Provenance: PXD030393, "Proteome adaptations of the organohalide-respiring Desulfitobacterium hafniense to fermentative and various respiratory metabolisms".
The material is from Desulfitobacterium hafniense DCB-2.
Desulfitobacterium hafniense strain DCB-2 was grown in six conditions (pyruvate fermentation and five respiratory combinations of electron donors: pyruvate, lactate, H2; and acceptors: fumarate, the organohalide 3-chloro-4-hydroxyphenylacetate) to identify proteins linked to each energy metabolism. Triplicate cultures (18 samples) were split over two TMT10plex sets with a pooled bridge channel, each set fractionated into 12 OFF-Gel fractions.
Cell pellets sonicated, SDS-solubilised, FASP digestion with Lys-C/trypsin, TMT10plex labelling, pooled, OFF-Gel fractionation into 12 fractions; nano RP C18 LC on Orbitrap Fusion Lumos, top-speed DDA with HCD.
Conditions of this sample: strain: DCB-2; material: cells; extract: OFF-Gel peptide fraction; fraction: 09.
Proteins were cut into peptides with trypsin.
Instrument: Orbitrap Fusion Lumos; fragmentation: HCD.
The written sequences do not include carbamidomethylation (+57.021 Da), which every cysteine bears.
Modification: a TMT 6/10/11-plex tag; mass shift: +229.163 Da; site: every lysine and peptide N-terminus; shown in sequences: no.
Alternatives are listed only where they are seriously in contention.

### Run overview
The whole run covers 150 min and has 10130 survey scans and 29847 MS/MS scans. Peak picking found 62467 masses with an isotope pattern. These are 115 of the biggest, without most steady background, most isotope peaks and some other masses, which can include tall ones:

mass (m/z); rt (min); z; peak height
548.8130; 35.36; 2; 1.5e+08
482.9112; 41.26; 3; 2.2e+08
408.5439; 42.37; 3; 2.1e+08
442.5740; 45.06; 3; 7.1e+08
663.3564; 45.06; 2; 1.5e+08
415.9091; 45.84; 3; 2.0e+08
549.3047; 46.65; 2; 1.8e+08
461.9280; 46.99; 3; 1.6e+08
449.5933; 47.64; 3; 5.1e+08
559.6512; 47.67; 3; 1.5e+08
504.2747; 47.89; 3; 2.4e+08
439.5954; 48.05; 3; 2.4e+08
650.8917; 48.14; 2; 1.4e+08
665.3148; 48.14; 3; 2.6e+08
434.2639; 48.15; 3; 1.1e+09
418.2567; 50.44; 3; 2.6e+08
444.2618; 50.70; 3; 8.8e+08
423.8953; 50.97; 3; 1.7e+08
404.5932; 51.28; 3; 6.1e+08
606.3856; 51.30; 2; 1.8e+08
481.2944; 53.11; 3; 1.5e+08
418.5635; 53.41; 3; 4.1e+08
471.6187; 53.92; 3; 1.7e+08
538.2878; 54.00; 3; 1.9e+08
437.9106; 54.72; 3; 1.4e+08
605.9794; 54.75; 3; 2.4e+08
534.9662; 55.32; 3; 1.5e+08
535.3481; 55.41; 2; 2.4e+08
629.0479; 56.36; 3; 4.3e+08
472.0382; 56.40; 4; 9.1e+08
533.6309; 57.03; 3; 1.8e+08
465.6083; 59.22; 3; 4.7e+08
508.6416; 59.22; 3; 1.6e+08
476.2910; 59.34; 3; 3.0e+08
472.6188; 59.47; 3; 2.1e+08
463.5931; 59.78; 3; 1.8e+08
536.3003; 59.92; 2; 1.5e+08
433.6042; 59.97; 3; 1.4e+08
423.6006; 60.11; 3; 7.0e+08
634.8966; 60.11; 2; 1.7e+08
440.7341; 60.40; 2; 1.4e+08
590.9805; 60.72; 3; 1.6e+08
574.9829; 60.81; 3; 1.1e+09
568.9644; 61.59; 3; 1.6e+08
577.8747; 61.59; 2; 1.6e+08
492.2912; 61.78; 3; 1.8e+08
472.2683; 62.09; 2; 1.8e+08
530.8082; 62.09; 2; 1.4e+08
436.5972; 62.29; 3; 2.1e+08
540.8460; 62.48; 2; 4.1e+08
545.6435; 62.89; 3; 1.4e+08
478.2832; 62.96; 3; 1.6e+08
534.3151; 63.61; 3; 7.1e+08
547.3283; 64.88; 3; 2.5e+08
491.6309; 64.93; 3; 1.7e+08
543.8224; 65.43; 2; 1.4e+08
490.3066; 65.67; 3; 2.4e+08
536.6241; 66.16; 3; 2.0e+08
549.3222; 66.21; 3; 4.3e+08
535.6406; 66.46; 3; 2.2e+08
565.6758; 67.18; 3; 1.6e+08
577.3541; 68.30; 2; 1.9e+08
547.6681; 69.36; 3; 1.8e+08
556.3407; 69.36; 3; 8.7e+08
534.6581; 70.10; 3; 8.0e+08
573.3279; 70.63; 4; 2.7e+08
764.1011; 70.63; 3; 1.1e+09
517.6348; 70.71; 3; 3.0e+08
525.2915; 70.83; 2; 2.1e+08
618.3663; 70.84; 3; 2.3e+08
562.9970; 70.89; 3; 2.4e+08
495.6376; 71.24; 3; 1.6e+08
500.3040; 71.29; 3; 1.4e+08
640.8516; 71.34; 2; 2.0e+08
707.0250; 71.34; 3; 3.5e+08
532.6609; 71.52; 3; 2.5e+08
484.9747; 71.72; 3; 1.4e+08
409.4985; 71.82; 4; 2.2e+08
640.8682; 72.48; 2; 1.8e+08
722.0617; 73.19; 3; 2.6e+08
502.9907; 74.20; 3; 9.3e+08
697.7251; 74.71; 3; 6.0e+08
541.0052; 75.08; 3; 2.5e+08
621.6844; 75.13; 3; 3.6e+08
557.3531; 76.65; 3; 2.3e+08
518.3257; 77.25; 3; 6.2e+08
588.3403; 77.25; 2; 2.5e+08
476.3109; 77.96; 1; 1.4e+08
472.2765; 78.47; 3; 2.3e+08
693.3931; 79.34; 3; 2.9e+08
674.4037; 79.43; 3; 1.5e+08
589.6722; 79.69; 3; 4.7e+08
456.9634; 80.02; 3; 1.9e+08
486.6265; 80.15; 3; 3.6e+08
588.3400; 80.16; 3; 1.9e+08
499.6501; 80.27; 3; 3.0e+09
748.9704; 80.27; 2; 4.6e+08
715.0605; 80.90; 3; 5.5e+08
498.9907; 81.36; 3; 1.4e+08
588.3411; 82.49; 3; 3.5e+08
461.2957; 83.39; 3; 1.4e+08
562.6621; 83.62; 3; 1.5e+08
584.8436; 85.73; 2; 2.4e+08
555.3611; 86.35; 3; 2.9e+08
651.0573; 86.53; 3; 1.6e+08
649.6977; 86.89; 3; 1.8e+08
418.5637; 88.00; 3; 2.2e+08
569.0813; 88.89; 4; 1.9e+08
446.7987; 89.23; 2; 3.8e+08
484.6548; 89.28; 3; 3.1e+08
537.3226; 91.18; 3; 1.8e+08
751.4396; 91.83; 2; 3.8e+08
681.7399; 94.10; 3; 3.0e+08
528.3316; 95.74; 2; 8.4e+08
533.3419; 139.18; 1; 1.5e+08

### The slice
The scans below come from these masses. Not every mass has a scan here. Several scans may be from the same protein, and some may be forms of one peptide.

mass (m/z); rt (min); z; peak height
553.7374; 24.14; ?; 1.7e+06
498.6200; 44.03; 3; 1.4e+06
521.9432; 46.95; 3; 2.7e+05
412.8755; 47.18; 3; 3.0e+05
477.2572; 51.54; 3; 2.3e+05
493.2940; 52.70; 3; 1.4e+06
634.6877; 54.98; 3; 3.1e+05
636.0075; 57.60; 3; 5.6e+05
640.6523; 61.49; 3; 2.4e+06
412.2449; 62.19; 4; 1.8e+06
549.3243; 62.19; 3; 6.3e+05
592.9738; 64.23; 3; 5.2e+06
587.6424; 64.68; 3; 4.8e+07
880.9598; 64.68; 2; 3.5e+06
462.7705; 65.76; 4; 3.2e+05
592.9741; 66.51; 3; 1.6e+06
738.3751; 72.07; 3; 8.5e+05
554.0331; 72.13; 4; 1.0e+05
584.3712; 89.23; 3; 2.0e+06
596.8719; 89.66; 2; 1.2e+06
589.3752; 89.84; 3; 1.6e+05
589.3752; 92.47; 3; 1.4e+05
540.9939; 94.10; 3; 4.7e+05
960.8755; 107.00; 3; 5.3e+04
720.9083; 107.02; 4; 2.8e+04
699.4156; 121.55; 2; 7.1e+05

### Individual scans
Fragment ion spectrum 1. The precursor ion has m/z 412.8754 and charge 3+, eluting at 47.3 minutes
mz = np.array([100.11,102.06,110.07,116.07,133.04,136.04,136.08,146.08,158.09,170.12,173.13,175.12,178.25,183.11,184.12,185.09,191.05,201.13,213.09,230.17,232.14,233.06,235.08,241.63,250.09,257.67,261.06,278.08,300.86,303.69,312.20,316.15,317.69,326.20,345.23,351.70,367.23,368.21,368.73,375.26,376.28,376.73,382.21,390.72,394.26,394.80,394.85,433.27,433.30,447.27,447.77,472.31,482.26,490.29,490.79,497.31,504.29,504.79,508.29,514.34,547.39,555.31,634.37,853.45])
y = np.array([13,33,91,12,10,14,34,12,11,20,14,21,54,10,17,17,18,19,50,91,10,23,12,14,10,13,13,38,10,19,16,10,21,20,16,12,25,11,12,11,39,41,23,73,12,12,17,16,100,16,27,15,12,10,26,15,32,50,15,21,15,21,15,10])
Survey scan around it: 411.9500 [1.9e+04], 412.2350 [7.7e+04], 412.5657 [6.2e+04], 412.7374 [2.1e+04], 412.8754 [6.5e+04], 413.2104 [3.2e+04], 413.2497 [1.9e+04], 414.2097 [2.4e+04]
Fragment ions: 175.12: y1 +R, 232.14: y2 +G, 345.23: y3 +L, 508.29: y4 +Y, 367.23: b1 +H, 184.12: b1(2+), 482.26: b2 +D, 241.63: b2(2+), 158.09: y1-17, 110.07: immonium H, 133.04: immonium C(cam), 136.08: immonium Y, 230.17: whole tag
Top hit: HDSCYLGR
Estimated confidence: 75%
From: 4Fe-4S ferredoxin-type domain-containing protein (Dhaf_4528, B8FWN1), if the peptide is right

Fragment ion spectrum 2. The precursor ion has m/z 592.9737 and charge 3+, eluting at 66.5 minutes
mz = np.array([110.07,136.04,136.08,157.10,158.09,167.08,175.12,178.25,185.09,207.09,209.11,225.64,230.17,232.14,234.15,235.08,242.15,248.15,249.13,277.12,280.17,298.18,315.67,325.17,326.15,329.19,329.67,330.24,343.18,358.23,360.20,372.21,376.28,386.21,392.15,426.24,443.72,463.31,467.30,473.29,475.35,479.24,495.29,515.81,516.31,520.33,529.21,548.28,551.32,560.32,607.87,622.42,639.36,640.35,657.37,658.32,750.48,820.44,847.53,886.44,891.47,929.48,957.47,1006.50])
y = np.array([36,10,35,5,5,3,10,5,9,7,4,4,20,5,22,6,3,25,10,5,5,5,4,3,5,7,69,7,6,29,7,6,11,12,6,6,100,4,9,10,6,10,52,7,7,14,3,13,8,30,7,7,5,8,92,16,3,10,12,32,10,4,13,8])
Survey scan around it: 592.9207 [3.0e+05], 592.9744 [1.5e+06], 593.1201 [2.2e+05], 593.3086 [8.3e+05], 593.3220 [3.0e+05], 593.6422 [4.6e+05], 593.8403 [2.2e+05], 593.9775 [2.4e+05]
Fragment ions: 175.12: y1 +R, 232.14: y2 +G, 360.20: y3 +Q, 473.29: y4 +L, 560.32: y5 +S, 657.37: y6 +P, 329.19: y6(2+), 820.44: y7 +Y, 891.47: y8 +A, 1006.50: y9 +D, 358.23: b1 +Q, 495.29: b2 +H, 248.15: b2(2+), 658.32: b3 +M(diox), 329.67: b3(2+), 386.21: b4(2+) +L, 886.44: b5 +D, 443.72: b5(2+), 957.47: b6 +A, 479.24: b6(2+), 158.09: y1-17, 343.18: y3-17, 639.36: y6-18, 640.35: y6-17, 330.24: a1, 467.30: a2, 929.48: a6, 157.10: int. PS-28, 167.08: int. PS-18, 185.09: int. PS, 242.15: int. LQ, 249.13: int. M(diox)L-28, 277.12: int. M(diox)L, 280.17: int. PSL-18, 298.18: int. PSL, 392.15: int. M(diox)LD, 426.24: int. PSLQ, 529.21: int. HM(diox)LD, 110.07: immonium H, 136.08: immonium Y, 230.17: whole tag
Top hit: QHM(diox)LDAYPSLQGR
Estimated confidence: 90%
From: Pyridoxamine 5'-phosphate oxidase-related FMN-binding (Dhaf_2119, B8FS17)

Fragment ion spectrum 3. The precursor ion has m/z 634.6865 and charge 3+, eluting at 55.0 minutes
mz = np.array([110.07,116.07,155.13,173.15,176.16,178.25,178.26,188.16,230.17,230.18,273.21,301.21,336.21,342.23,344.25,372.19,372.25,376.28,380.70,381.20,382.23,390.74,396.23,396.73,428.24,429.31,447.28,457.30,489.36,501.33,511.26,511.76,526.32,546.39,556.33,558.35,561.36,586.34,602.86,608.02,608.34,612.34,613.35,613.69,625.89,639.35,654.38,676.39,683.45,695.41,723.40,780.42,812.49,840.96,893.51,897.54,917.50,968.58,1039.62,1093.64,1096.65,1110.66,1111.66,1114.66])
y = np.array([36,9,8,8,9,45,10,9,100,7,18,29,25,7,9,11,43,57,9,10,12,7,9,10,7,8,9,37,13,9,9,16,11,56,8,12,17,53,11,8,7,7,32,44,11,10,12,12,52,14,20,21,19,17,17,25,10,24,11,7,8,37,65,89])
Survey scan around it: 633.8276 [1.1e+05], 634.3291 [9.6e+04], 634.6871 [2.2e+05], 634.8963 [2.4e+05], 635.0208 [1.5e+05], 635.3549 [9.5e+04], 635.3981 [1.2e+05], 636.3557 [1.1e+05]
Fragment ions: 376.28: y1 +K, 561.36: y3 +NA, 676.39: y4 +D, 336.21: b4(2+), 654.38: b4-17, 396.23: b5-17(2+), 110.07: immonium H, 230.17: whole tag
Top hit: GIRDHLSAM(ox)DNAK
Estimated confidence: 30%
From: Transposase (Dhaf_4711, B8FXV5), if the peptide is right

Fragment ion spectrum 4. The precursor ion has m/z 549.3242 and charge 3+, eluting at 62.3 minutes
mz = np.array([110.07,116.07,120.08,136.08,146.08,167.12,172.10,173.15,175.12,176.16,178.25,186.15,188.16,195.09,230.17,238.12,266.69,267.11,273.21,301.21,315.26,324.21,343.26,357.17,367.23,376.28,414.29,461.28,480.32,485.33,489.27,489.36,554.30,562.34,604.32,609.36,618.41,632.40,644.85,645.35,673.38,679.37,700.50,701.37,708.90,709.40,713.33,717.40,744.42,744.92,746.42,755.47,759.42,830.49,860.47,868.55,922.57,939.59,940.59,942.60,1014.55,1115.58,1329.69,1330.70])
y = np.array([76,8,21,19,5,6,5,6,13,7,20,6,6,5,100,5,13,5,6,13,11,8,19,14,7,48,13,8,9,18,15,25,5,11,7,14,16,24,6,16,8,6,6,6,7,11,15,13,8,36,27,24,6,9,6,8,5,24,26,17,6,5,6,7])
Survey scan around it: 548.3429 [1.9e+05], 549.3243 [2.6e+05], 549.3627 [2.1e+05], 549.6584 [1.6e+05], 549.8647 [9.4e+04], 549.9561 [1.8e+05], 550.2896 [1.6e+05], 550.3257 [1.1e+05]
Fragment ions: 376.28: y1 +K, 266.69: y2(2+) +R, 324.21: y3(2+) +D, 1014.55: y6 +HTE, 673.38: y9(2+) +LAF, 301.21: b1 +A, 414.29: b2 +L, 485.33: b3 +A, 632.40: b4 +F, 759.42: y4-17, 860.47: y5-17, 273.21: a1, 110.07: immonium H, 120.08: immonium F, 230.17: whole tag
Top hit: ALAFHTEDRK
Estimated confidence: 99%
From: short-chain-enoyl-CoA hydratase (Dhaf_2856, B8FXG0)

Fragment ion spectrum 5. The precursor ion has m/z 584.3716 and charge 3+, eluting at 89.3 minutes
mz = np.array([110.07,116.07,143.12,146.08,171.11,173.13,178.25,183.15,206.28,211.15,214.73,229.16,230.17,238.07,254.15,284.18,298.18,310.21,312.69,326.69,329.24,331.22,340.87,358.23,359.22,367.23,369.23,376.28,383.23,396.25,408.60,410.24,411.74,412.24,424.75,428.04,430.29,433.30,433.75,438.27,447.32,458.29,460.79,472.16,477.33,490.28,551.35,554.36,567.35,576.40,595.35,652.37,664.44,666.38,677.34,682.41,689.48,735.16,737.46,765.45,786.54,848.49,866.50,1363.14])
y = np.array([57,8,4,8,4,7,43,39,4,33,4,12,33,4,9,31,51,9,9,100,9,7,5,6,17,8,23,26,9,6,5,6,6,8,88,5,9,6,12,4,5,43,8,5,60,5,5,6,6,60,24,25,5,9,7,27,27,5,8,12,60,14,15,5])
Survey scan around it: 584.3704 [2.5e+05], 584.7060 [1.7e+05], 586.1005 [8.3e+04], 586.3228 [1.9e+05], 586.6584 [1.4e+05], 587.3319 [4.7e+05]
Fragment ions: 376.28: y1 +K, 477.33: y2 +T, 576.40: y3 +V, 689.48: y4 +L, 786.54: y5 +P, 359.22: b1 +Q(deam), 458.29: b2 +V, 595.35: b3 +H, 298.18: b3(2+), 652.37: b4 +G, 326.69: b4(2+), 765.45: b5 +L, 383.23: b5(2+), 866.50: b6 +T, 433.75: b6(2+), 848.49: b6-18, 424.75: b6-18(2+), 331.22: a1, 430.29: a2, 567.35: a3, 737.46: a5, 143.12: int. GL-28, 171.11: int. GL, 183.15: int. PL-28, 211.15: int. PL, 310.21: int. VPL, 110.07: immonium H, 230.17: whole tag
Top hit: Q(deam)VHGLTVPLVTK
Estimated confidence: 99%
From: Tyrosine--tRNA ligase (tyrS, B8G0N6)

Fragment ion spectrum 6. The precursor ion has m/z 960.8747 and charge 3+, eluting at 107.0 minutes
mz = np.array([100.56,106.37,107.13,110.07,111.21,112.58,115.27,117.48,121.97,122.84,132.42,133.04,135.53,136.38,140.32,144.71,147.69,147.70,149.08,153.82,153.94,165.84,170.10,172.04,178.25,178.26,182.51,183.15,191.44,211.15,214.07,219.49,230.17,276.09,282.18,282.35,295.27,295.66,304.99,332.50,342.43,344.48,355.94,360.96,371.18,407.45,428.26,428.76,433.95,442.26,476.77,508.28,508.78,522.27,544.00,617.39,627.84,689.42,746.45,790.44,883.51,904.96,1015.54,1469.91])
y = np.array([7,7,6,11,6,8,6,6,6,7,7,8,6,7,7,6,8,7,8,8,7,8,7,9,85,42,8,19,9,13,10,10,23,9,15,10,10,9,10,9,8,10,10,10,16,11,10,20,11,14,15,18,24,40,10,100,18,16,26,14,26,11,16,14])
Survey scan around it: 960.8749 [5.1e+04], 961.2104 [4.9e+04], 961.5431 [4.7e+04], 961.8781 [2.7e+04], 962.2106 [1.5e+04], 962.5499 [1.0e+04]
Fragment ions: 617.39: y4, 689.42: b4, 746.45: b5 +G, 883.51: b6 +H, 442.26: b6(2+), 522.27: b7(2+) +C, 282.18: int. PIA, 371.18: int. CPI, 110.07: immonium H, 133.04: immonium C(cam), 230.17: whole tag
Top hit: FQLAGHCPIALVGGGTGLIGDPSGK
Estimated confidence: 60%
From: Tyrosine--tRNA ligase (tyrS, B8G0N6), if the peptide is right

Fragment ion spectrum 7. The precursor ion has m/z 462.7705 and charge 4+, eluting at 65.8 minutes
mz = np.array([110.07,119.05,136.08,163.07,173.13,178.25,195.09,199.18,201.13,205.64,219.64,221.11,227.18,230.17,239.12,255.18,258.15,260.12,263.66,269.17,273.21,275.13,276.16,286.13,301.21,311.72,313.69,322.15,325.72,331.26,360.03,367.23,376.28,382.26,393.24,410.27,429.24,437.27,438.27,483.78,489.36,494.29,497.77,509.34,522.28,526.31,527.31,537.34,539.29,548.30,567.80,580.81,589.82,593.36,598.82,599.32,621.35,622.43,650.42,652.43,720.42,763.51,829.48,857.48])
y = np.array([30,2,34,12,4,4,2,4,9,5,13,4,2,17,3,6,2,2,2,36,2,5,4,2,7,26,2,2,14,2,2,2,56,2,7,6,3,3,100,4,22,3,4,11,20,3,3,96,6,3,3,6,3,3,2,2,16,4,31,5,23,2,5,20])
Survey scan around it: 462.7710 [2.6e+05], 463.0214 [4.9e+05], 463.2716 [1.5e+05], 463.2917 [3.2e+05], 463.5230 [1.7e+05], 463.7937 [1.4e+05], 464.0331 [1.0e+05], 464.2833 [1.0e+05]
Fragment ions: 376.28: y1 +K, 489.36: y2 +L, 652.43: y3 +Y, 393.24: b1 +Y, 522.28: b2 +E, 621.35: b3 +V, 720.42: b4 +V, 857.48: b5 +H, 429.24: b5(2+), 497.77: b6(2+) +H, 548.30: b7(2+) +T, 598.82: b8(2+) +T, 539.29: b7-18(2+), 589.82: b8-18(2+), 494.29: a2, 593.36: a3, 829.48: a5, 110.07: immonium H, 136.08: immonium Y, 230.17: whole tag, 599.32: b8(2+) iso1
Top hit: YEVVHHTTYLK
Estimated confidence: 99%
From: 4Fe-4S ferredoxin-type domain-containing protein (Dhaf_4528, B8FWN1)

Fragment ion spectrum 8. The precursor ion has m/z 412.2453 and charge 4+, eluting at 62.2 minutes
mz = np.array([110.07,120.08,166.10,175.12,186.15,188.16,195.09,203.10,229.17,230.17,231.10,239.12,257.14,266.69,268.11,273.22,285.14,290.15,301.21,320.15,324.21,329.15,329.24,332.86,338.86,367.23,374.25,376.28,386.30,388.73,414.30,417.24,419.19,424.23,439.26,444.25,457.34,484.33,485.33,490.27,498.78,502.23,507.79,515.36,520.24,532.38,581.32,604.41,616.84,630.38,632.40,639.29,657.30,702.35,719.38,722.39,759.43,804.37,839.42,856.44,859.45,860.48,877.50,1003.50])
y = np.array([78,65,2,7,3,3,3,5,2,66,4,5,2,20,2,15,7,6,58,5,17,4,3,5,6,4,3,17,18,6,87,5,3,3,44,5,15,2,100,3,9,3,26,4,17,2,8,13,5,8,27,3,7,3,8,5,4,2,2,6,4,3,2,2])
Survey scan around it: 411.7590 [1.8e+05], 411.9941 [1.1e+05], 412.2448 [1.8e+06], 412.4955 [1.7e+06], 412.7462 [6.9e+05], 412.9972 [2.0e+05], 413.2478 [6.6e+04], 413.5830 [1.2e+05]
Same neutral mass as scan 4, at another charge and at about the same time. Shared peaks include scan 4's b1, b2, b3, b4, y1, y2(2+) and y3(2+).
Fragment ions: 376.28: y1 +K, 532.38: y2 +R, 266.69: y2(2+), 324.21: y3(2+) +D, 388.73: y4(2+) +E, 877.50: y5 +T, 439.26: y5(2+), 507.79: y6(2+) +H, 338.86: y6(3+), 581.32: y7(2+) +F, 616.84: y8(2+) +A, 301.21: b1 +A, 414.30: b2 +L, 485.33: b3 +A, 632.40: b4 +F, 424.23: b9(3+), 515.36: y2-17, 630.38: y3-17, 759.43: y4-17, 860.48: y5-17, 498.78: y6-18(2+), 273.22: a1, 386.30: a2, 457.34: a3, 604.41: a4, 203.10: int. TE-28, 231.10: int. TE, 239.12: int. HT, 257.14: int. FH-28, 285.14: int. FH, 502.23: int. TEDR, 110.07: immonium H, 120.08: immonium F, 230.17: whole tag
Top hit: ALAFHTEDRK
Estimated confidence: 99%
From: short-chain-enoyl-CoA hydratase (Dhaf_2856, B8FXG0)

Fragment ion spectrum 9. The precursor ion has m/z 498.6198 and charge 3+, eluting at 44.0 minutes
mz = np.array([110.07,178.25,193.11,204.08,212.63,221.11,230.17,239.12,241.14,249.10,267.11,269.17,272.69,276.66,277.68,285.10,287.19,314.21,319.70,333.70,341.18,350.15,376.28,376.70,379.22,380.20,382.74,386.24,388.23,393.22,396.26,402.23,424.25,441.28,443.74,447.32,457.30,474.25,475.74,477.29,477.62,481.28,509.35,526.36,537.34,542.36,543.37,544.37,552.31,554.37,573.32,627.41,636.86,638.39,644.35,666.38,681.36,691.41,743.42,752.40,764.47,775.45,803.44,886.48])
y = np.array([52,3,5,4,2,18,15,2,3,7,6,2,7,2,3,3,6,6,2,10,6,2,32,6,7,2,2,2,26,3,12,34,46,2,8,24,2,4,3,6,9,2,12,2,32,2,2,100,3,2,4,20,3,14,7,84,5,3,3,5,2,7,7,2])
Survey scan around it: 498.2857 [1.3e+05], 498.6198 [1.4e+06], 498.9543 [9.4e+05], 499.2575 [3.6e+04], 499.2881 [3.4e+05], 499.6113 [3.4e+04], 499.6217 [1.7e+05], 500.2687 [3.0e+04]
Fragment ions: 376.28: y1 +K, 447.32: y2 +A, 544.37: y3 +P, 272.69: y3(2+), 691.41: y4 +M(ox), 287.19: b1 +G, 424.25: b2 +H, 212.63: b2(2+), 537.34: b3 +L, 269.17: b3(2+), 666.38: b4 +E, 333.70: b4(2+), 803.44: b5 +H, 402.23: b5(2+), 475.74: b6(2+) +M(ox), 526.36: y3-18, 627.41: y4-64, 764.47: y5-64, 393.22: b5-18(2+), 886.48: b6-64, 396.26: a2, 509.35: a3, 638.39: a4, 775.45: a5, 477.29: precursor-64(3+), 239.12: int. EH-28, 249.10: int. EH-18, 267.11: int. EH, 285.10: int. HM(ox), 380.20: int. HLE, 110.07: immonium H, 230.17: whole tag, 477.62: precursor-64(3+) iso1
Top hit: GHLEHM(ox)PAK
Estimated confidence: 99%
From: NAD-dependent glycerol-3-phosphate dehydrogenase domain protein (Dhaf_0154, B8FZD9)

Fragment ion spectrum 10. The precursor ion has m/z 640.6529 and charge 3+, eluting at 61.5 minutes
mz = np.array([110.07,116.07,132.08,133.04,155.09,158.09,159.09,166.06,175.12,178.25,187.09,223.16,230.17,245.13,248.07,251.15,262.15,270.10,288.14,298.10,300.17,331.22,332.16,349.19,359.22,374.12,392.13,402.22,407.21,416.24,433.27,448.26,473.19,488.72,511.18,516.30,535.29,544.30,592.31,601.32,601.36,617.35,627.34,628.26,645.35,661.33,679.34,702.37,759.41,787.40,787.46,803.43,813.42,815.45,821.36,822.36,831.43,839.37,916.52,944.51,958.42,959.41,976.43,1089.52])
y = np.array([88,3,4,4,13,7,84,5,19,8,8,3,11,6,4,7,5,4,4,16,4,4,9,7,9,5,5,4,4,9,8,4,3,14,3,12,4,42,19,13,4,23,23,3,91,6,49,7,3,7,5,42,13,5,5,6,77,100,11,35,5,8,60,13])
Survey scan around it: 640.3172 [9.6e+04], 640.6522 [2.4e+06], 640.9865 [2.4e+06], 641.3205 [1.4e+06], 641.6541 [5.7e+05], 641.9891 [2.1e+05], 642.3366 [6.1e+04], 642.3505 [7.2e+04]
Fragment ions: 175.12: y1 +R, 262.15: y2 +S, 349.19: y3 +S, 448.26: y4 +V, 535.29: y5 +S, 592.31: y6 +G, 679.34: y7 +S, 839.37: y8 +C, 976.43: y9 +H, 488.72: y9(2+), 1089.52: y10 +I, 359.22: b1 +E, 416.24: b2 +G, 544.30: b3 +Q, 645.35: b4 +T, 831.43: b5 +W, 944.51: b6 +I, 158.09: y1-17, 245.13: y2-17, 332.16: y3-17, 661.33: y7-18, 821.36: y8-18, 822.36: y8-17, 958.42: y9-18, 959.41: y9-17, 627.34: b4-18, 813.42: b5-18, 331.22: a1, 516.30: a3, 617.35: a4, 803.43: a5, 916.52: a6, 223.16: int. IH-28, 248.07: int. CS, 251.15: int. IH, 270.10: int. HC-28, 288.14: int. TW, 298.10: int. HC, 300.17: int. WI, 392.13: int. CSGS, 110.07: immonium H, 133.04: immonium C(cam), 159.09: immonium W, 230.17: whole tag
Top hit: EGQTWIHCSGSVSSR
Estimated confidence: 99%
From: NAD-dependent glycerol-3-phosphate dehydrogenase domain protein (Dhaf_0154, B8FZD9)

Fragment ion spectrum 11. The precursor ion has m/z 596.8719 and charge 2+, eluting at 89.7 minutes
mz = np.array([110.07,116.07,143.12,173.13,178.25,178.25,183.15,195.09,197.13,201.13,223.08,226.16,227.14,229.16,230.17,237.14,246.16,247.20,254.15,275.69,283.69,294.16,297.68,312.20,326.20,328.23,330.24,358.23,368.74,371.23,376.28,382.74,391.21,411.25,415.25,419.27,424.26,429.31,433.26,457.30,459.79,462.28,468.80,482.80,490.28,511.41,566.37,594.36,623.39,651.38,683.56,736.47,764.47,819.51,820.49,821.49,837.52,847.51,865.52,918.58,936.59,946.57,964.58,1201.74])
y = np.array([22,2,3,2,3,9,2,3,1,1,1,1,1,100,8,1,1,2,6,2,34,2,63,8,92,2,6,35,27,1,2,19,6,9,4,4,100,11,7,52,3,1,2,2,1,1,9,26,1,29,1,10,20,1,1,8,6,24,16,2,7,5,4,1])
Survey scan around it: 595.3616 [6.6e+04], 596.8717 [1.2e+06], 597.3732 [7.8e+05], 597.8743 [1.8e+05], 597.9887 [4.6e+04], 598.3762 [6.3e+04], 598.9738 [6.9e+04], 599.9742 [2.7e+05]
Fragment ions: 229.16: y2 +PL, 328.23: y3 +V, 358.23: b1 +Q, 457.30: b2 +V, 594.36: b3 +H, 651.38: b4 +G, 326.20: b4(2+), 764.47: b5 +L, 382.74: b5(2+), 865.52: b6 +T, 433.26: b6(2+), 964.58: b7 +V, 482.80: b7(2+), 847.51: b6-18, 424.26: b6-18(2+), 946.57: b7-18, 330.24: a1, 429.31: a2, 566.37: a3, 623.39: a4, 736.47: a5, 837.52: a6, 936.59: a7, 173.13: int. TV-28, 195.09: int. HG, 197.13: int. VP, 201.13: int. TV, 237.14: int. VH, 294.16: int. VHG, 371.23: int. GLTV, 110.07: immonium H, 230.17: whole tag
Top hit: QVHGLTVPL
Estimated confidence: 99%
From: Tyrosine--tRNA ligase (tyrS, B8G0N6)

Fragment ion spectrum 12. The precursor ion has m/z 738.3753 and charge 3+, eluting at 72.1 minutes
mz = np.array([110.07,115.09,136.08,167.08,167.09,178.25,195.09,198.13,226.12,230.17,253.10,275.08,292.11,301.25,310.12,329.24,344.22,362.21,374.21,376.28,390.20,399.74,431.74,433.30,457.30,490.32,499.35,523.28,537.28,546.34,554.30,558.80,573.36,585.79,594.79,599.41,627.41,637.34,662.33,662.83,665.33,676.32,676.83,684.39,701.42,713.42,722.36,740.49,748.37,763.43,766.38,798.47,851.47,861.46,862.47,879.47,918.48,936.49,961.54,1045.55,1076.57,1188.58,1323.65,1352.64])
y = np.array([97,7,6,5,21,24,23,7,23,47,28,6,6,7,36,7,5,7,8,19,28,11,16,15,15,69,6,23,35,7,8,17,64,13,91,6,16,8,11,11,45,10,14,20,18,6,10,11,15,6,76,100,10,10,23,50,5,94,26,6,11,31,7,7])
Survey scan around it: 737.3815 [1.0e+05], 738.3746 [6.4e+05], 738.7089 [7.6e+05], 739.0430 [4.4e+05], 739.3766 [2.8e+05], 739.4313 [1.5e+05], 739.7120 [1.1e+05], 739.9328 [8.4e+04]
Fragment ions: 376.28: y1 +K, 433.30: y2 +G, 490.32: y3 +G, 862.47: y6 +PQM(ox), 431.74: y6(2+), 390.20: b1 +C, 537.28: b2 +F, 665.33: b3 +Q, 766.38: b4 +T, 879.47: b5 +L, 936.49: b6 +G, 1188.58: b8 +HD, 594.79: b8(2+), 676.32: b9(2+) +Y, 573.36: y4-64, 701.42: y5-64, 798.47: y6-64, 399.74: y6-64(2+), 961.54: y7-64, 1076.57: y8-64, 748.37: b4-18, 861.46: b5-18, 918.48: b6-18, 585.79: b8-18(2+), 362.21: a1, 637.34: a3, 851.47: a5, 167.09: int. GH-28, 195.09: int. GH, 198.13: int. PQ-28, 226.12: int. PQ, 253.10: int. HD, 310.12: int. GHD, 110.07: immonium H, 136.08: immonium Y, 230.17: whole tag, 676.83: b9(2+) iso1
Top hit: CFQTLGHDYPQM(ox)GGK
Estimated confidence: 90%
Alternative assignments: CFQTLGHDYP(ox)QMGGK, probability 5%
These differ only in where the modification sits.
From: 4Fe-4S ferredoxin-type domain-containing protein (Dhaf_4528, B8FWN1)

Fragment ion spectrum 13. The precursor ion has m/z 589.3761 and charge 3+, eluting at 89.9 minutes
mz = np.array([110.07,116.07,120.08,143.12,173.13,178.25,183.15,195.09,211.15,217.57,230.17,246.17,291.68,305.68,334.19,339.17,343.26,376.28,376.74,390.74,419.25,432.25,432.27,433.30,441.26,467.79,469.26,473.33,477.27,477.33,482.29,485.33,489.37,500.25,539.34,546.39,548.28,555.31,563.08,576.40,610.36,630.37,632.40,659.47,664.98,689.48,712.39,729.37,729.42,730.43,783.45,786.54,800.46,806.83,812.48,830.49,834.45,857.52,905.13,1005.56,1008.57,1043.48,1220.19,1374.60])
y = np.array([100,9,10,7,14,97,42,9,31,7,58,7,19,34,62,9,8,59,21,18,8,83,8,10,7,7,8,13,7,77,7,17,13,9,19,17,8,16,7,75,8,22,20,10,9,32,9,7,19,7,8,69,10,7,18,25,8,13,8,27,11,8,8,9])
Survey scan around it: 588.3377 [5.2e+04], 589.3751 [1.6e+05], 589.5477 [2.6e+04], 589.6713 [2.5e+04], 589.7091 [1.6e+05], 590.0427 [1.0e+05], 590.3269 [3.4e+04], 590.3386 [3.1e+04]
Relative to scan 5, this peptide measures about 15.01 Da heavier. Recurring here: scan 5's y1, y2, y3, y4 and y5. Moved by the same mass, divided by the ion's charge: that scan's b3 to 610.36, b3(2+) to 305.68, b4(2+) to 334.19, b5(2+) to 390.74, b6(2+) to 441.26.
Fragment ions: 376.28: y1 +K, 477.33: y2 +T, 576.40: y3 +V, 689.48: y4 +L, 786.54: y5 +P, 610.36: b3 +QVH(ox), 305.68: b3(2+), 334.19: b4(2+) +G, 390.74: b5(2+) +L, 441.26: b6(2+) +T, 432.25: b6-18(2+), 183.15: int. PL-28, 211.15: int. PL, 110.07: immonium H, 230.17: whole tag
Top hit: QVH(ox)GLTVPLVTK
Estimated confidence: 70%
From: Tyrosine--tRNA ligase (tyrS, B8G0N6), if the peptide is right

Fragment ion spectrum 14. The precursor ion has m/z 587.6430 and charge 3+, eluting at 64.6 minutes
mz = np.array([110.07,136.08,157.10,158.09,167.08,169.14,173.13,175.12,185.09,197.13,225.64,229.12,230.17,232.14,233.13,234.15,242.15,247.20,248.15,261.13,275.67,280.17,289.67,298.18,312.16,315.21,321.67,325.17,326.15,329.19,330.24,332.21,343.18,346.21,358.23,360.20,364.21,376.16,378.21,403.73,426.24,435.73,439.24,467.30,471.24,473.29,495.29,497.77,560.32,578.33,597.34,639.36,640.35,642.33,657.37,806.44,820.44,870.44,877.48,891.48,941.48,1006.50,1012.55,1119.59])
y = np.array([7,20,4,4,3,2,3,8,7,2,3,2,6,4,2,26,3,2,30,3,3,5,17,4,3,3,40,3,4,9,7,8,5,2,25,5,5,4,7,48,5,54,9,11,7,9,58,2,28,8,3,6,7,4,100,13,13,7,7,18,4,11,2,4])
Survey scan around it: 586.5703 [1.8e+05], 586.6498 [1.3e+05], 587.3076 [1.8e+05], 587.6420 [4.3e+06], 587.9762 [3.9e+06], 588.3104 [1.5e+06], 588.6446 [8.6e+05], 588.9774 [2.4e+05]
Relative to scan 2, the neutral mass is about 15.99 Da lighter. Shared peaks include scan 2's y3, y4, y5, y6, y6(2+), y7, y8 and y9. Shifted by that mass, divided by the ion's charge: that scan's b3 to 642.33, b3(2+) to 321.67, b4(2+) to 378.21, b5 to 870.44, b5(2+) to 435.73.
Fragment ions: 175.12: y1 +R, 232.14: y2 +G, 360.20: y3 +Q, 473.29: y4 +L, 560.32: y5 +S, 657.37: y6 +P, 329.19: y6(2+), 820.44: y7 +Y, 891.48: y8 +A, 1006.50: y9 +D, 1119.59: y10 +L, 358.23: b1 +Q, 495.29: b2 +H, 248.15: b2(2+), 642.33: b3 +M(ox), 321.67: b3(2+), 378.21: b4(2+) +L, 870.44: b5 +D, 435.73: b5(2+), 941.48: b6 +A, 471.24: b6(2+), 158.09: y1-17, 343.18: y3-17, 639.36: y6-18, 640.35: y6-17, 578.33: b3-64, 806.44: b5-64, 877.48: b6-64, 330.24: a1, 467.30: a2, 157.10: int. PS-28, 167.08: int. PS-18, 185.09: int. PS, 229.12: int. LD, 233.13: int. M(ox)L-28, 242.15: int. LQ, 261.13: int. M(ox)L, 280.17: int. PSL-18, 298.18: int. PSL, 376.16: int. M(ox)LD, 426.24: int. PSLQ, 110.07: immonium H, 136.08: immonium Y, 230.17: whole tag
Top hit: QHM(ox)LDAYPSLQGR
Estimated confidence: 99%
From: Pyridoxamine 5'-phosphate oxidase-related FMN-binding (Dhaf_2119, B8FS17)

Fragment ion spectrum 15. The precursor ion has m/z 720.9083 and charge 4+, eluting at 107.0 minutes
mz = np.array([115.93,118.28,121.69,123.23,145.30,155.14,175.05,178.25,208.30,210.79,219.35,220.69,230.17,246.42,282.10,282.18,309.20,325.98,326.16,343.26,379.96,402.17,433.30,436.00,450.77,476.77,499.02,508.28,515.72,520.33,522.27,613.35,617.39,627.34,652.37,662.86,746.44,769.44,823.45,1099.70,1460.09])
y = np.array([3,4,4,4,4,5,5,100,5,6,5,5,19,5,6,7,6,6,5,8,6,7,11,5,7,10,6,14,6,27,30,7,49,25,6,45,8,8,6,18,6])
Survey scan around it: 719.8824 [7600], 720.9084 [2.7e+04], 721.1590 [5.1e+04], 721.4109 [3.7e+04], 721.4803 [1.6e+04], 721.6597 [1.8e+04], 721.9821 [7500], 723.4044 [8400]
Fragment ions: 433.30: y2 +GK, 520.33: y3 +S, 617.39: y4 +P, 309.20: y4(2+), 746.44: b5, 522.27: b7(2+) +HC, 627.34: b9(2+) +PI, 662.86: b10(2+) +A, 282.18: int. PIA, 230.17: whole tag
Top hit: FQLAGHCPIALVGGGTGLIGDPSGK
Estimated confidence: 90%
From: Tyrosine--tRNA ligase (tyrS, B8G0N6)

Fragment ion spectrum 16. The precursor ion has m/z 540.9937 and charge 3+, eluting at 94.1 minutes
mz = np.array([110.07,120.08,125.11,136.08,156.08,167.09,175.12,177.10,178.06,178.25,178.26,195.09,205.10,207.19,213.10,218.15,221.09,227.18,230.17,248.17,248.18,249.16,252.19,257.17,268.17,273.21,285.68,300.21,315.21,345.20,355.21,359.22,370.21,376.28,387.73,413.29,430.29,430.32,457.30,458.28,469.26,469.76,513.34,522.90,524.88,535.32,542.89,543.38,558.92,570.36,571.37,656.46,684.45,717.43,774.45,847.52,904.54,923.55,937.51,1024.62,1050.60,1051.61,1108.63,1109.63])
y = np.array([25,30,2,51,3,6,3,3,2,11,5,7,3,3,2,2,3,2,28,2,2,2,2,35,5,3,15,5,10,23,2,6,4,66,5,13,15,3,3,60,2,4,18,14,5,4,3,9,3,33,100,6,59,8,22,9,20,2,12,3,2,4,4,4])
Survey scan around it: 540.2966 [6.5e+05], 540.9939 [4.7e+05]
Fragment ions: 376.28: y1 +K, 513.34: y2 +H, 257.17: y2(2+), 570.36: y3 +G, 285.68: y3(2+), 717.43: y4 +F, 359.22: y4(2+), 774.45: y5 +G, 387.73: y5(2+), 937.51: y6 +Y, 469.26: y6(2+), 1050.60: y7 +I, 345.20: b1 +D, 458.28: b2 +I, 571.37: b3 +I, 684.45: b4 +I, 847.52: b5 +Y, 904.54: b6 +G, 1051.61: b7 +F, 1108.63: b8 +G, 430.29: a2, 543.38: a3, 656.46: a4, 167.09: int. GH-28, 177.10: int. GF-28, 195.09: int. GH, 205.10: int. GF, 221.09: int. YG, 227.18: int. II, 110.07: immonium H, 120.08: immonium F, 136.08: immonium Y, 230.17: whole tag, 1109.63: b8 iso1
Top hit: DIIIYGFGHK
Estimated confidence: 99%
From: 4Fe-4S ferredoxin-type domain-containing protein (Dhaf_4528, B8FWN1)

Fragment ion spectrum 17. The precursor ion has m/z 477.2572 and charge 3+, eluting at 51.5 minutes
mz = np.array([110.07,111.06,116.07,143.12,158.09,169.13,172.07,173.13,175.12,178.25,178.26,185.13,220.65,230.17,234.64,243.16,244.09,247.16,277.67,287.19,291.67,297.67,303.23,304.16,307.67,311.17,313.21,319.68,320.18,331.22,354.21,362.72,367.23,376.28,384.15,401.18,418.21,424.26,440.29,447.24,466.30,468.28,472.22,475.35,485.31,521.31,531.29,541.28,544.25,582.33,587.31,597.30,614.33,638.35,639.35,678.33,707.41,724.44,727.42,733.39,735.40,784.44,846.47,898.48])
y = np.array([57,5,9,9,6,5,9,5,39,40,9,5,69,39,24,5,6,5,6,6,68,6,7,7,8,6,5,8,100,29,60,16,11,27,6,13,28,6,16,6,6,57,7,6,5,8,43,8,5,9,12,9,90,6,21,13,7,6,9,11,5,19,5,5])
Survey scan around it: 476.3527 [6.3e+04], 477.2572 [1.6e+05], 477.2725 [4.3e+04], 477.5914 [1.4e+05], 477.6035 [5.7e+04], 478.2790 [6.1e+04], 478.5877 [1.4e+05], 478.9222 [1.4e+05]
Fragment ions: 175.12: y1 +R, 304.16: y2 +E, 418.21: y3 +N, 531.29: y4 +L, 678.33: y5 +M(ox), 331.22: b1 +T, 468.28: b2 +H, 234.64: b2(2+), 582.33: b3 +N, 291.67: b3(2+), 639.35: b4 +G, 320.18: b4(2+), 158.09: y1-17, 401.18: y3-17, 614.33: y5-64, 727.42: y6-64, 784.44: y7-64, 898.48: y8-64, 311.17: b4-18(2+), 735.40: b5-17, 303.23: a1, 440.29: a2, 172.07: int. NG, 244.09: int. NE, 110.07: immonium H, 230.17: whole tag
Top hit: THNGIM(ox)LNER
Estimated confidence: 99%
From: Transcriptional regulator, LysR family (Dhaf_3783, B8FRN9)

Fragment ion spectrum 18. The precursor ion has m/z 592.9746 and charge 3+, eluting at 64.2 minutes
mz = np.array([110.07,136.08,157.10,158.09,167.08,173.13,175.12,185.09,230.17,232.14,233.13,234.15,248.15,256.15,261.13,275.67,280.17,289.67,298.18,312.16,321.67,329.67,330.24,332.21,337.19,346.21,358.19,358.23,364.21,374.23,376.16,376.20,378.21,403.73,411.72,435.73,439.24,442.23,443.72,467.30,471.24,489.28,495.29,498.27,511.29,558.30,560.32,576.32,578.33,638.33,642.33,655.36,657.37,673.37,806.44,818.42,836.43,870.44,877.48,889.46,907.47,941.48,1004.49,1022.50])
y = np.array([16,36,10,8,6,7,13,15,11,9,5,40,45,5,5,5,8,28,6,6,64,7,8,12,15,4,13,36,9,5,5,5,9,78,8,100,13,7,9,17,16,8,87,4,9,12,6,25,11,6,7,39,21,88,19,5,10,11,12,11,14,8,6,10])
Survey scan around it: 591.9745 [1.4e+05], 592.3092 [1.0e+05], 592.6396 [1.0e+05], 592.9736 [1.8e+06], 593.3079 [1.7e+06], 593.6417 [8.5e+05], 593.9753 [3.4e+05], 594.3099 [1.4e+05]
Fragment ions: none
Top hit: unknown

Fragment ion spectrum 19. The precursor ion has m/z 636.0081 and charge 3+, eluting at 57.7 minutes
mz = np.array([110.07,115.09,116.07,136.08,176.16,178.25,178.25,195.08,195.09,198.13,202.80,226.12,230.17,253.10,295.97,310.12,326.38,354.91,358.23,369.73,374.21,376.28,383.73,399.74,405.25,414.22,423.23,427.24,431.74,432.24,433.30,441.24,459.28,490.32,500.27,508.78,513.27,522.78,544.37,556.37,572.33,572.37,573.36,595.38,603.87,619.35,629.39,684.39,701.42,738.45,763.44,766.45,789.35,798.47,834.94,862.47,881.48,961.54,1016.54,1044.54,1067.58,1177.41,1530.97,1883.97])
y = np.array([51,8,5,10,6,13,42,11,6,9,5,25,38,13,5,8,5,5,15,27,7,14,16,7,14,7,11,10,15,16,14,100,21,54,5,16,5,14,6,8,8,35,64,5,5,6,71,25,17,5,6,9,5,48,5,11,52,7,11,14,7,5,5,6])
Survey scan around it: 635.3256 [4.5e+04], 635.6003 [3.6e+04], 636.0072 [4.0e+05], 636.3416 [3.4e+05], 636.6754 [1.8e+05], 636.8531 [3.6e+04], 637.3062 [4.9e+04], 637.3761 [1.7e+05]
Compared with scan 12, the neutral mass is about 307.10 Da lighter. The peaks in common include that scan's y1, y2, y3, y6 and y6(2+). Moved by the same mass: scan 12's b3 to 358.23 (b1 here), b4 to 459.28 (b2 here), b5 to 572.37 (b3 here), b6 to 629.39 (b4 here), b8 to 881.48 (b6 here).
Fragment ions: 376.28: y1 +K, 433.30: y2 +G, 490.32: y3 +G, 862.47: y6 +PQM(ox), 431.74: y6(2+), 513.27: y7(2+) +Y, 358.23: b1 +Q, 459.28: b2 +T, 572.37: b3 +L, 629.39: b4 +G, 766.45: b5 +H, 383.73: b5(2+), 881.48: b6 +D, 441.24: b6(2+), 1044.54: b7 +Y, 522.78: b7(2+), 573.36: y4-64, 619.35: y4-18, 701.42: y5-64, 798.47: y6-64, 399.74: y6-64(2+), 423.23: y6-17(2+), 961.54: y7-64, 432.24: b6-18(2+), 544.37: a3, 738.45: a5, 1016.54: a7, 195.09: int. GH, 198.13: int. PQ-28, 226.12: int. PQ, 253.10: int. HD, 310.12: int. GHD, 110.07: immonium H, 136.08: immonium Y, 230.17: whole tag
Top hit: QTLGHDYPQM(ox)GGK
Estimated confidence: 95%
From: 4Fe-4S ferredoxin-type domain-containing protein (Dhaf_4528, B8FWN1)

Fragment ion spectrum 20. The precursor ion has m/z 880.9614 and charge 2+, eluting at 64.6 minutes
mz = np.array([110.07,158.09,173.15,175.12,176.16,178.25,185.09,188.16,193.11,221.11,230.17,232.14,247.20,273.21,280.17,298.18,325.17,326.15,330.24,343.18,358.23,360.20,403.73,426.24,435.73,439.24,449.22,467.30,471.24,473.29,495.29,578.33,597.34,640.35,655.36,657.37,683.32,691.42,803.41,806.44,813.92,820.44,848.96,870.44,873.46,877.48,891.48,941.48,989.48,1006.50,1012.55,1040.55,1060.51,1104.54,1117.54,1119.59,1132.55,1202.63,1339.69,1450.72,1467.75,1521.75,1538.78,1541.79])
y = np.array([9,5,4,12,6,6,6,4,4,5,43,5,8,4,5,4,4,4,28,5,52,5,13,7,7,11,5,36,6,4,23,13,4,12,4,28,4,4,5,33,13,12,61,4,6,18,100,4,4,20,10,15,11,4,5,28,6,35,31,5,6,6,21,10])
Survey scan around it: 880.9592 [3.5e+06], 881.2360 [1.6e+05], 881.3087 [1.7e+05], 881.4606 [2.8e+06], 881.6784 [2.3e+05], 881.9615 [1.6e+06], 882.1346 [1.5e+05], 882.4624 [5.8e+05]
Same neutral mass as scan 14, in a different charge state and at about the same time. The peaks in common include scan 14's y2, y3, y4, y6, y7, y8, y9 and y10.
Fragment ions: 175.12: y1 +R, 232.14: y2 +G, 360.20: y3 +Q, 473.29: y4 +L, 657.37: y6 +PS, 820.44: y7 +Y, 891.48: y8 +A, 1006.50: y9 +D, 1119.59: y10 +L, 358.23: b1 +Q, 495.29: b2 +H, 870.44: b5 +M(ox)LD, 941.48: b6 +A, 471.24: b6(2+), 1104.54: b7 +Y, 158.09: y1-17, 343.18: y3-17, 640.35: y6-17, 803.41: y7-17, 989.48: y9-17, 1202.63: y11-64, 1339.69: y12-64, 578.33: b3-64, 691.42: b4-64, 806.44: b5-64, 877.48: b6-64, 1040.55: b7-64, 330.24: a1, 467.30: a2, 848.96: precursor-64(2+), 185.09: int. PS, 280.17: int. PSL-18, 298.18: int. PSL, 426.24: int. PSLQ, 110.07: immonium H, 230.17: whole tag
Top hit: QHM(ox)LDAYPSLQGR
Estimated confidence: 99%
From: Pyridoxamine 5'-phosphate oxidase-related FMN-binding (Dhaf_2119, B8FS17)

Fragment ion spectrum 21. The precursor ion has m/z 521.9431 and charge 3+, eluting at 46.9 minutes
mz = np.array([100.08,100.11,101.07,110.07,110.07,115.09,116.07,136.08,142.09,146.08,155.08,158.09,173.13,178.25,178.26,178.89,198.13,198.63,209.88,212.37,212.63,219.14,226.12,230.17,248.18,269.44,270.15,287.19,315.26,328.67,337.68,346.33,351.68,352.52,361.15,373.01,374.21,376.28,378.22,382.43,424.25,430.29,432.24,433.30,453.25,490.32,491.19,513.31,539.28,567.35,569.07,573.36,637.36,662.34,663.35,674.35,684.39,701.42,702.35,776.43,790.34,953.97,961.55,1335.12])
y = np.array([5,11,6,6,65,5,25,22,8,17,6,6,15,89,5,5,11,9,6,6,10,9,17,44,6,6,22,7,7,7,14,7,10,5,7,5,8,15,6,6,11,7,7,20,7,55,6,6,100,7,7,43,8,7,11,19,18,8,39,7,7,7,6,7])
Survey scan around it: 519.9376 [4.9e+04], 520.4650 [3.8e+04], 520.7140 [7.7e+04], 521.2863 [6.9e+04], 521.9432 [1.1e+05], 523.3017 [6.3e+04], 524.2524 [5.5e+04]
Relative to scan 19, the neutral mass is about 342.20 Da lighter. Shared peaks include that scan's y1, y2 and y3. Shifted by that mass, divided by the ion's charge: that scan's b4 to 287.19 (b1 here), b5 to 424.25 (b2 here), b5(2+) to 212.63 (b2(2+) here), b6 to 539.28 (b3 here), b6(2+) to 270.15 (b3(2+) here).
Fragment ions: 376.28: y1 +K, 433.30: y2 +G, 490.32: y3 +G, 637.36: y4 +M(ox), 287.19: b1 +G, 424.25: b2 +H, 212.63: b2(2+), 539.28: b3 +D, 270.15: b3(2+), 702.35: b4 +Y, 351.68: b4(2+), 573.36: y4-64, 701.42: y5-64, 674.35: a4, 101.07: immonium Q, 110.07: immonium H, 136.08: immonium Y, 230.17: whole tag
Top hit: GHDYPQM(ox)GGK
Estimated confidence: 99%
From: 4Fe-4S ferredoxin-type domain-containing protein (Dhaf_4528, B8FWN1)

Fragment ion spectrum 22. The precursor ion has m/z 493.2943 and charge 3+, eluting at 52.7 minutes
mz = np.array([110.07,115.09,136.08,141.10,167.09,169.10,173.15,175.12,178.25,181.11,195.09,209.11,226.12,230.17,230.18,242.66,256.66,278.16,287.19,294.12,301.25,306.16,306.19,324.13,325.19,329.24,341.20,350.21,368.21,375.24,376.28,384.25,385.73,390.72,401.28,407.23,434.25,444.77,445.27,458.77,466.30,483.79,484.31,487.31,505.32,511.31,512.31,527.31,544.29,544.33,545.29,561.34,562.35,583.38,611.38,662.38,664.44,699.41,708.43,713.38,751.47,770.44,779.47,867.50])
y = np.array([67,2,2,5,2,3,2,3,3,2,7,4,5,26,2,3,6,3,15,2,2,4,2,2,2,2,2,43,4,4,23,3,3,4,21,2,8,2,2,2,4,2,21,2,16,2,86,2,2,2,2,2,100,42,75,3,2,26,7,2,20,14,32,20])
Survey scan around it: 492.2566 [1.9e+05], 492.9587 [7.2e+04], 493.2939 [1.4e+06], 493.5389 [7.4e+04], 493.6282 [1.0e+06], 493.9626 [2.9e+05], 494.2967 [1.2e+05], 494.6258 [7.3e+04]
Fragment ions: 376.28: y1 +K, 505.32: y2 +E, 562.35: y3 +G, 699.41: y4 +H, 350.21: y4(2+), 770.44: y5 +A, 385.73: y5(2+), 867.50: y6 +P, 434.25: y6(2+), 483.79: y7(2+) +V, 287.19: b1 +G, 384.25: b2 +P, 512.31: b3 +Q, 611.38: b4 +V, 708.43: b5 +P, 779.47: b6 +A, 458.77: b7(2+) +H, 487.31: y2-18, 544.33: y3-18, 341.20: y4-18(2+), 484.31: a3, 583.38: a4, 751.47: a6, 141.10: int. PA-28, 167.09: int. HG-28, 169.10: int. PA, 181.11: int. AH-28, 195.09: int. HG, 209.11: int. AH, 226.12: int. PQ, 306.16: int. PAH, 324.13: int. HGE, 325.19: int. PQV, 110.07: immonium H, 230.17: whole tag
Top hit: GPQVPAHGEK
Estimated confidence: 99%
From: ABC transporter related (Dhaf_0113, B8FZ99)

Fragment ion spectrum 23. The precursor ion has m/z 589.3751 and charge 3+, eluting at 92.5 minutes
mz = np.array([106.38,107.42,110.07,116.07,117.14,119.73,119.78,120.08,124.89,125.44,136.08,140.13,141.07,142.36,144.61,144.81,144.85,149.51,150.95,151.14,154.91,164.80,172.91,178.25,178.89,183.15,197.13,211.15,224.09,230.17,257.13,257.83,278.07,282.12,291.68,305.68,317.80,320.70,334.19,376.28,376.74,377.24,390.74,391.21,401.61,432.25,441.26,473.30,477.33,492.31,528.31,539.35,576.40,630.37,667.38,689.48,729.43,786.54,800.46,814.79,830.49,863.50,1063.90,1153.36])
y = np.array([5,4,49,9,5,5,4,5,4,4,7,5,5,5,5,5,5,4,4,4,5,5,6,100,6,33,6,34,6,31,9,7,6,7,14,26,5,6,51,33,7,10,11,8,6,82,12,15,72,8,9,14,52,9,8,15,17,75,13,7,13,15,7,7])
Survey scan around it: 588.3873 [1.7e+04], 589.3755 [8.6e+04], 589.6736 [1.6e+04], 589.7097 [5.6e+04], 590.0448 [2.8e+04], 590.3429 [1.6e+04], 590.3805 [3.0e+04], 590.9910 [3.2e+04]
Fragment ions: none
Top hit: no reliable match

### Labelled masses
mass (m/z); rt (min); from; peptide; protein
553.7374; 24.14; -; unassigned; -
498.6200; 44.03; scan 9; GHLEHM(ox)PAK; NAD-dependent glycerol-3-phosphate dehydrogenase domain protein (B8FZD9)
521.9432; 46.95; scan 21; GHDYPQM(ox)GGK; 4Fe-4S ferredoxin-type domain-containing protein (B8FWN1)
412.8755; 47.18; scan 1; HDSCYLGR (uncertain); 4Fe-4S ferredoxin-type domain-containing protein (B8FWN1), if the peptide is right
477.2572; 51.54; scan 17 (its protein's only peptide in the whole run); THNGIM(ox)LNER; Transcriptional regulator, LysR family (B8FRN9) (rests on one peptide)
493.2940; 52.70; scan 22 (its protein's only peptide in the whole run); GPQVPAHGEK; ABC transporter related (B8FZ99) (rests on one peptide)
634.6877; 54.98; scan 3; GIRDHLSAM(ox)DNAK (only a guess); Transposase (B8FXV5), if the peptide is right
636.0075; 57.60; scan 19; QTLGHDYPQM(ox)GGK; 4Fe-4S ferredoxin-type domain-containing protein (B8FWN1)
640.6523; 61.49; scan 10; EGQTWIHCSGSVSSR; NAD-dependent glycerol-3-phosphate dehydrogenase domain protein (B8FZD9)
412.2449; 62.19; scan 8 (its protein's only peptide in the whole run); ALAFHTEDRK; short-chain-enoyl-CoA hydratase (B8FXG0) (rests on one peptide)
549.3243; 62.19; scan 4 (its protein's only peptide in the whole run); ALAFHTEDRK; short-chain-enoyl-CoA hydratase (B8FXG0) (rests on one peptide)
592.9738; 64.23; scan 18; unassigned; -
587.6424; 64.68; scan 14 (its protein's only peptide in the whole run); QHM(ox)LDAYPSLQGR; Pyridoxamine 5'-phosphate oxidase-related FMN-binding (B8FS17) (rests on one peptide)
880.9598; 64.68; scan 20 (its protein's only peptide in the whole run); QHM(ox)LDAYPSLQGR; Pyridoxamine 5'-phosphate oxidase-related FMN-binding (B8FS17) (rests on one peptide)
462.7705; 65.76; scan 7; YEVVHHTTYLK; 4Fe-4S ferredoxin-type domain-containing protein (B8FWN1)
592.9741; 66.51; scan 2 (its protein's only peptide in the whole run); QHM(diox)LDAYPSLQGR; Pyridoxamine 5'-phosphate oxidase-related FMN-binding (B8FS17) (rests on one peptide)
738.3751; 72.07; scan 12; CFQTLGHDYPQM(ox)GGK (site uncertain); 4Fe-4S ferredoxin-type domain-containing protein (B8FWN1)
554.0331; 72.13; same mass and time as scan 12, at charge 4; CFQTLGHDYPQM(ox)GGK (site uncertain); 4Fe-4S ferredoxin-type domain-containing protein (B8FWN1)
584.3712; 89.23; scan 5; Q(deam)VHGLTVPLVTK; tyrS
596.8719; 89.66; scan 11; QVHGLTVPL; tyrS
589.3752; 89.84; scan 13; QVH(ox)GLTVPLVTK (uncertain); tyrS, if the peptide is right
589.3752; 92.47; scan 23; unassigned; -
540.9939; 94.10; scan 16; DIIIYGFGHK; 4Fe-4S ferredoxin-type domain-containing protein (B8FWN1)
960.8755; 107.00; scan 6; FQLAGHCPIALVGGGTGLIGDPSGK (uncertain); tyrS, if the peptide is right
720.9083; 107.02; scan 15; FQLAGHCPIALVGGGTGLIGDPSGK; tyrS
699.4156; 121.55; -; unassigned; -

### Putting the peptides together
- Scans 5, 11 and 15: 3 peptides of Tyrosine--tRNA ligase (tyrS, B8G0N6). These scans cover residues 57-81 and 215-226 of its 420 residues. Scans 6 and 13 may belong here too.
- Scans 7, 12, 16, 19 and 21: 5 peptides of 4Fe-4S ferredoxin-type domain-containing protein (Dhaf_4528, B8FWN1). These scans cover residues 57-66 and 534-559 of its 694 residues. Scan 1 may belong here too.
- Scans 9 and 10: 2 peptides of NAD-dependent glycerol-3-phosphate dehydrogenase domain protein (Dhaf_0154, B8FZD9). These scans cover residues 86-100 and 238-246 of its 292 residues.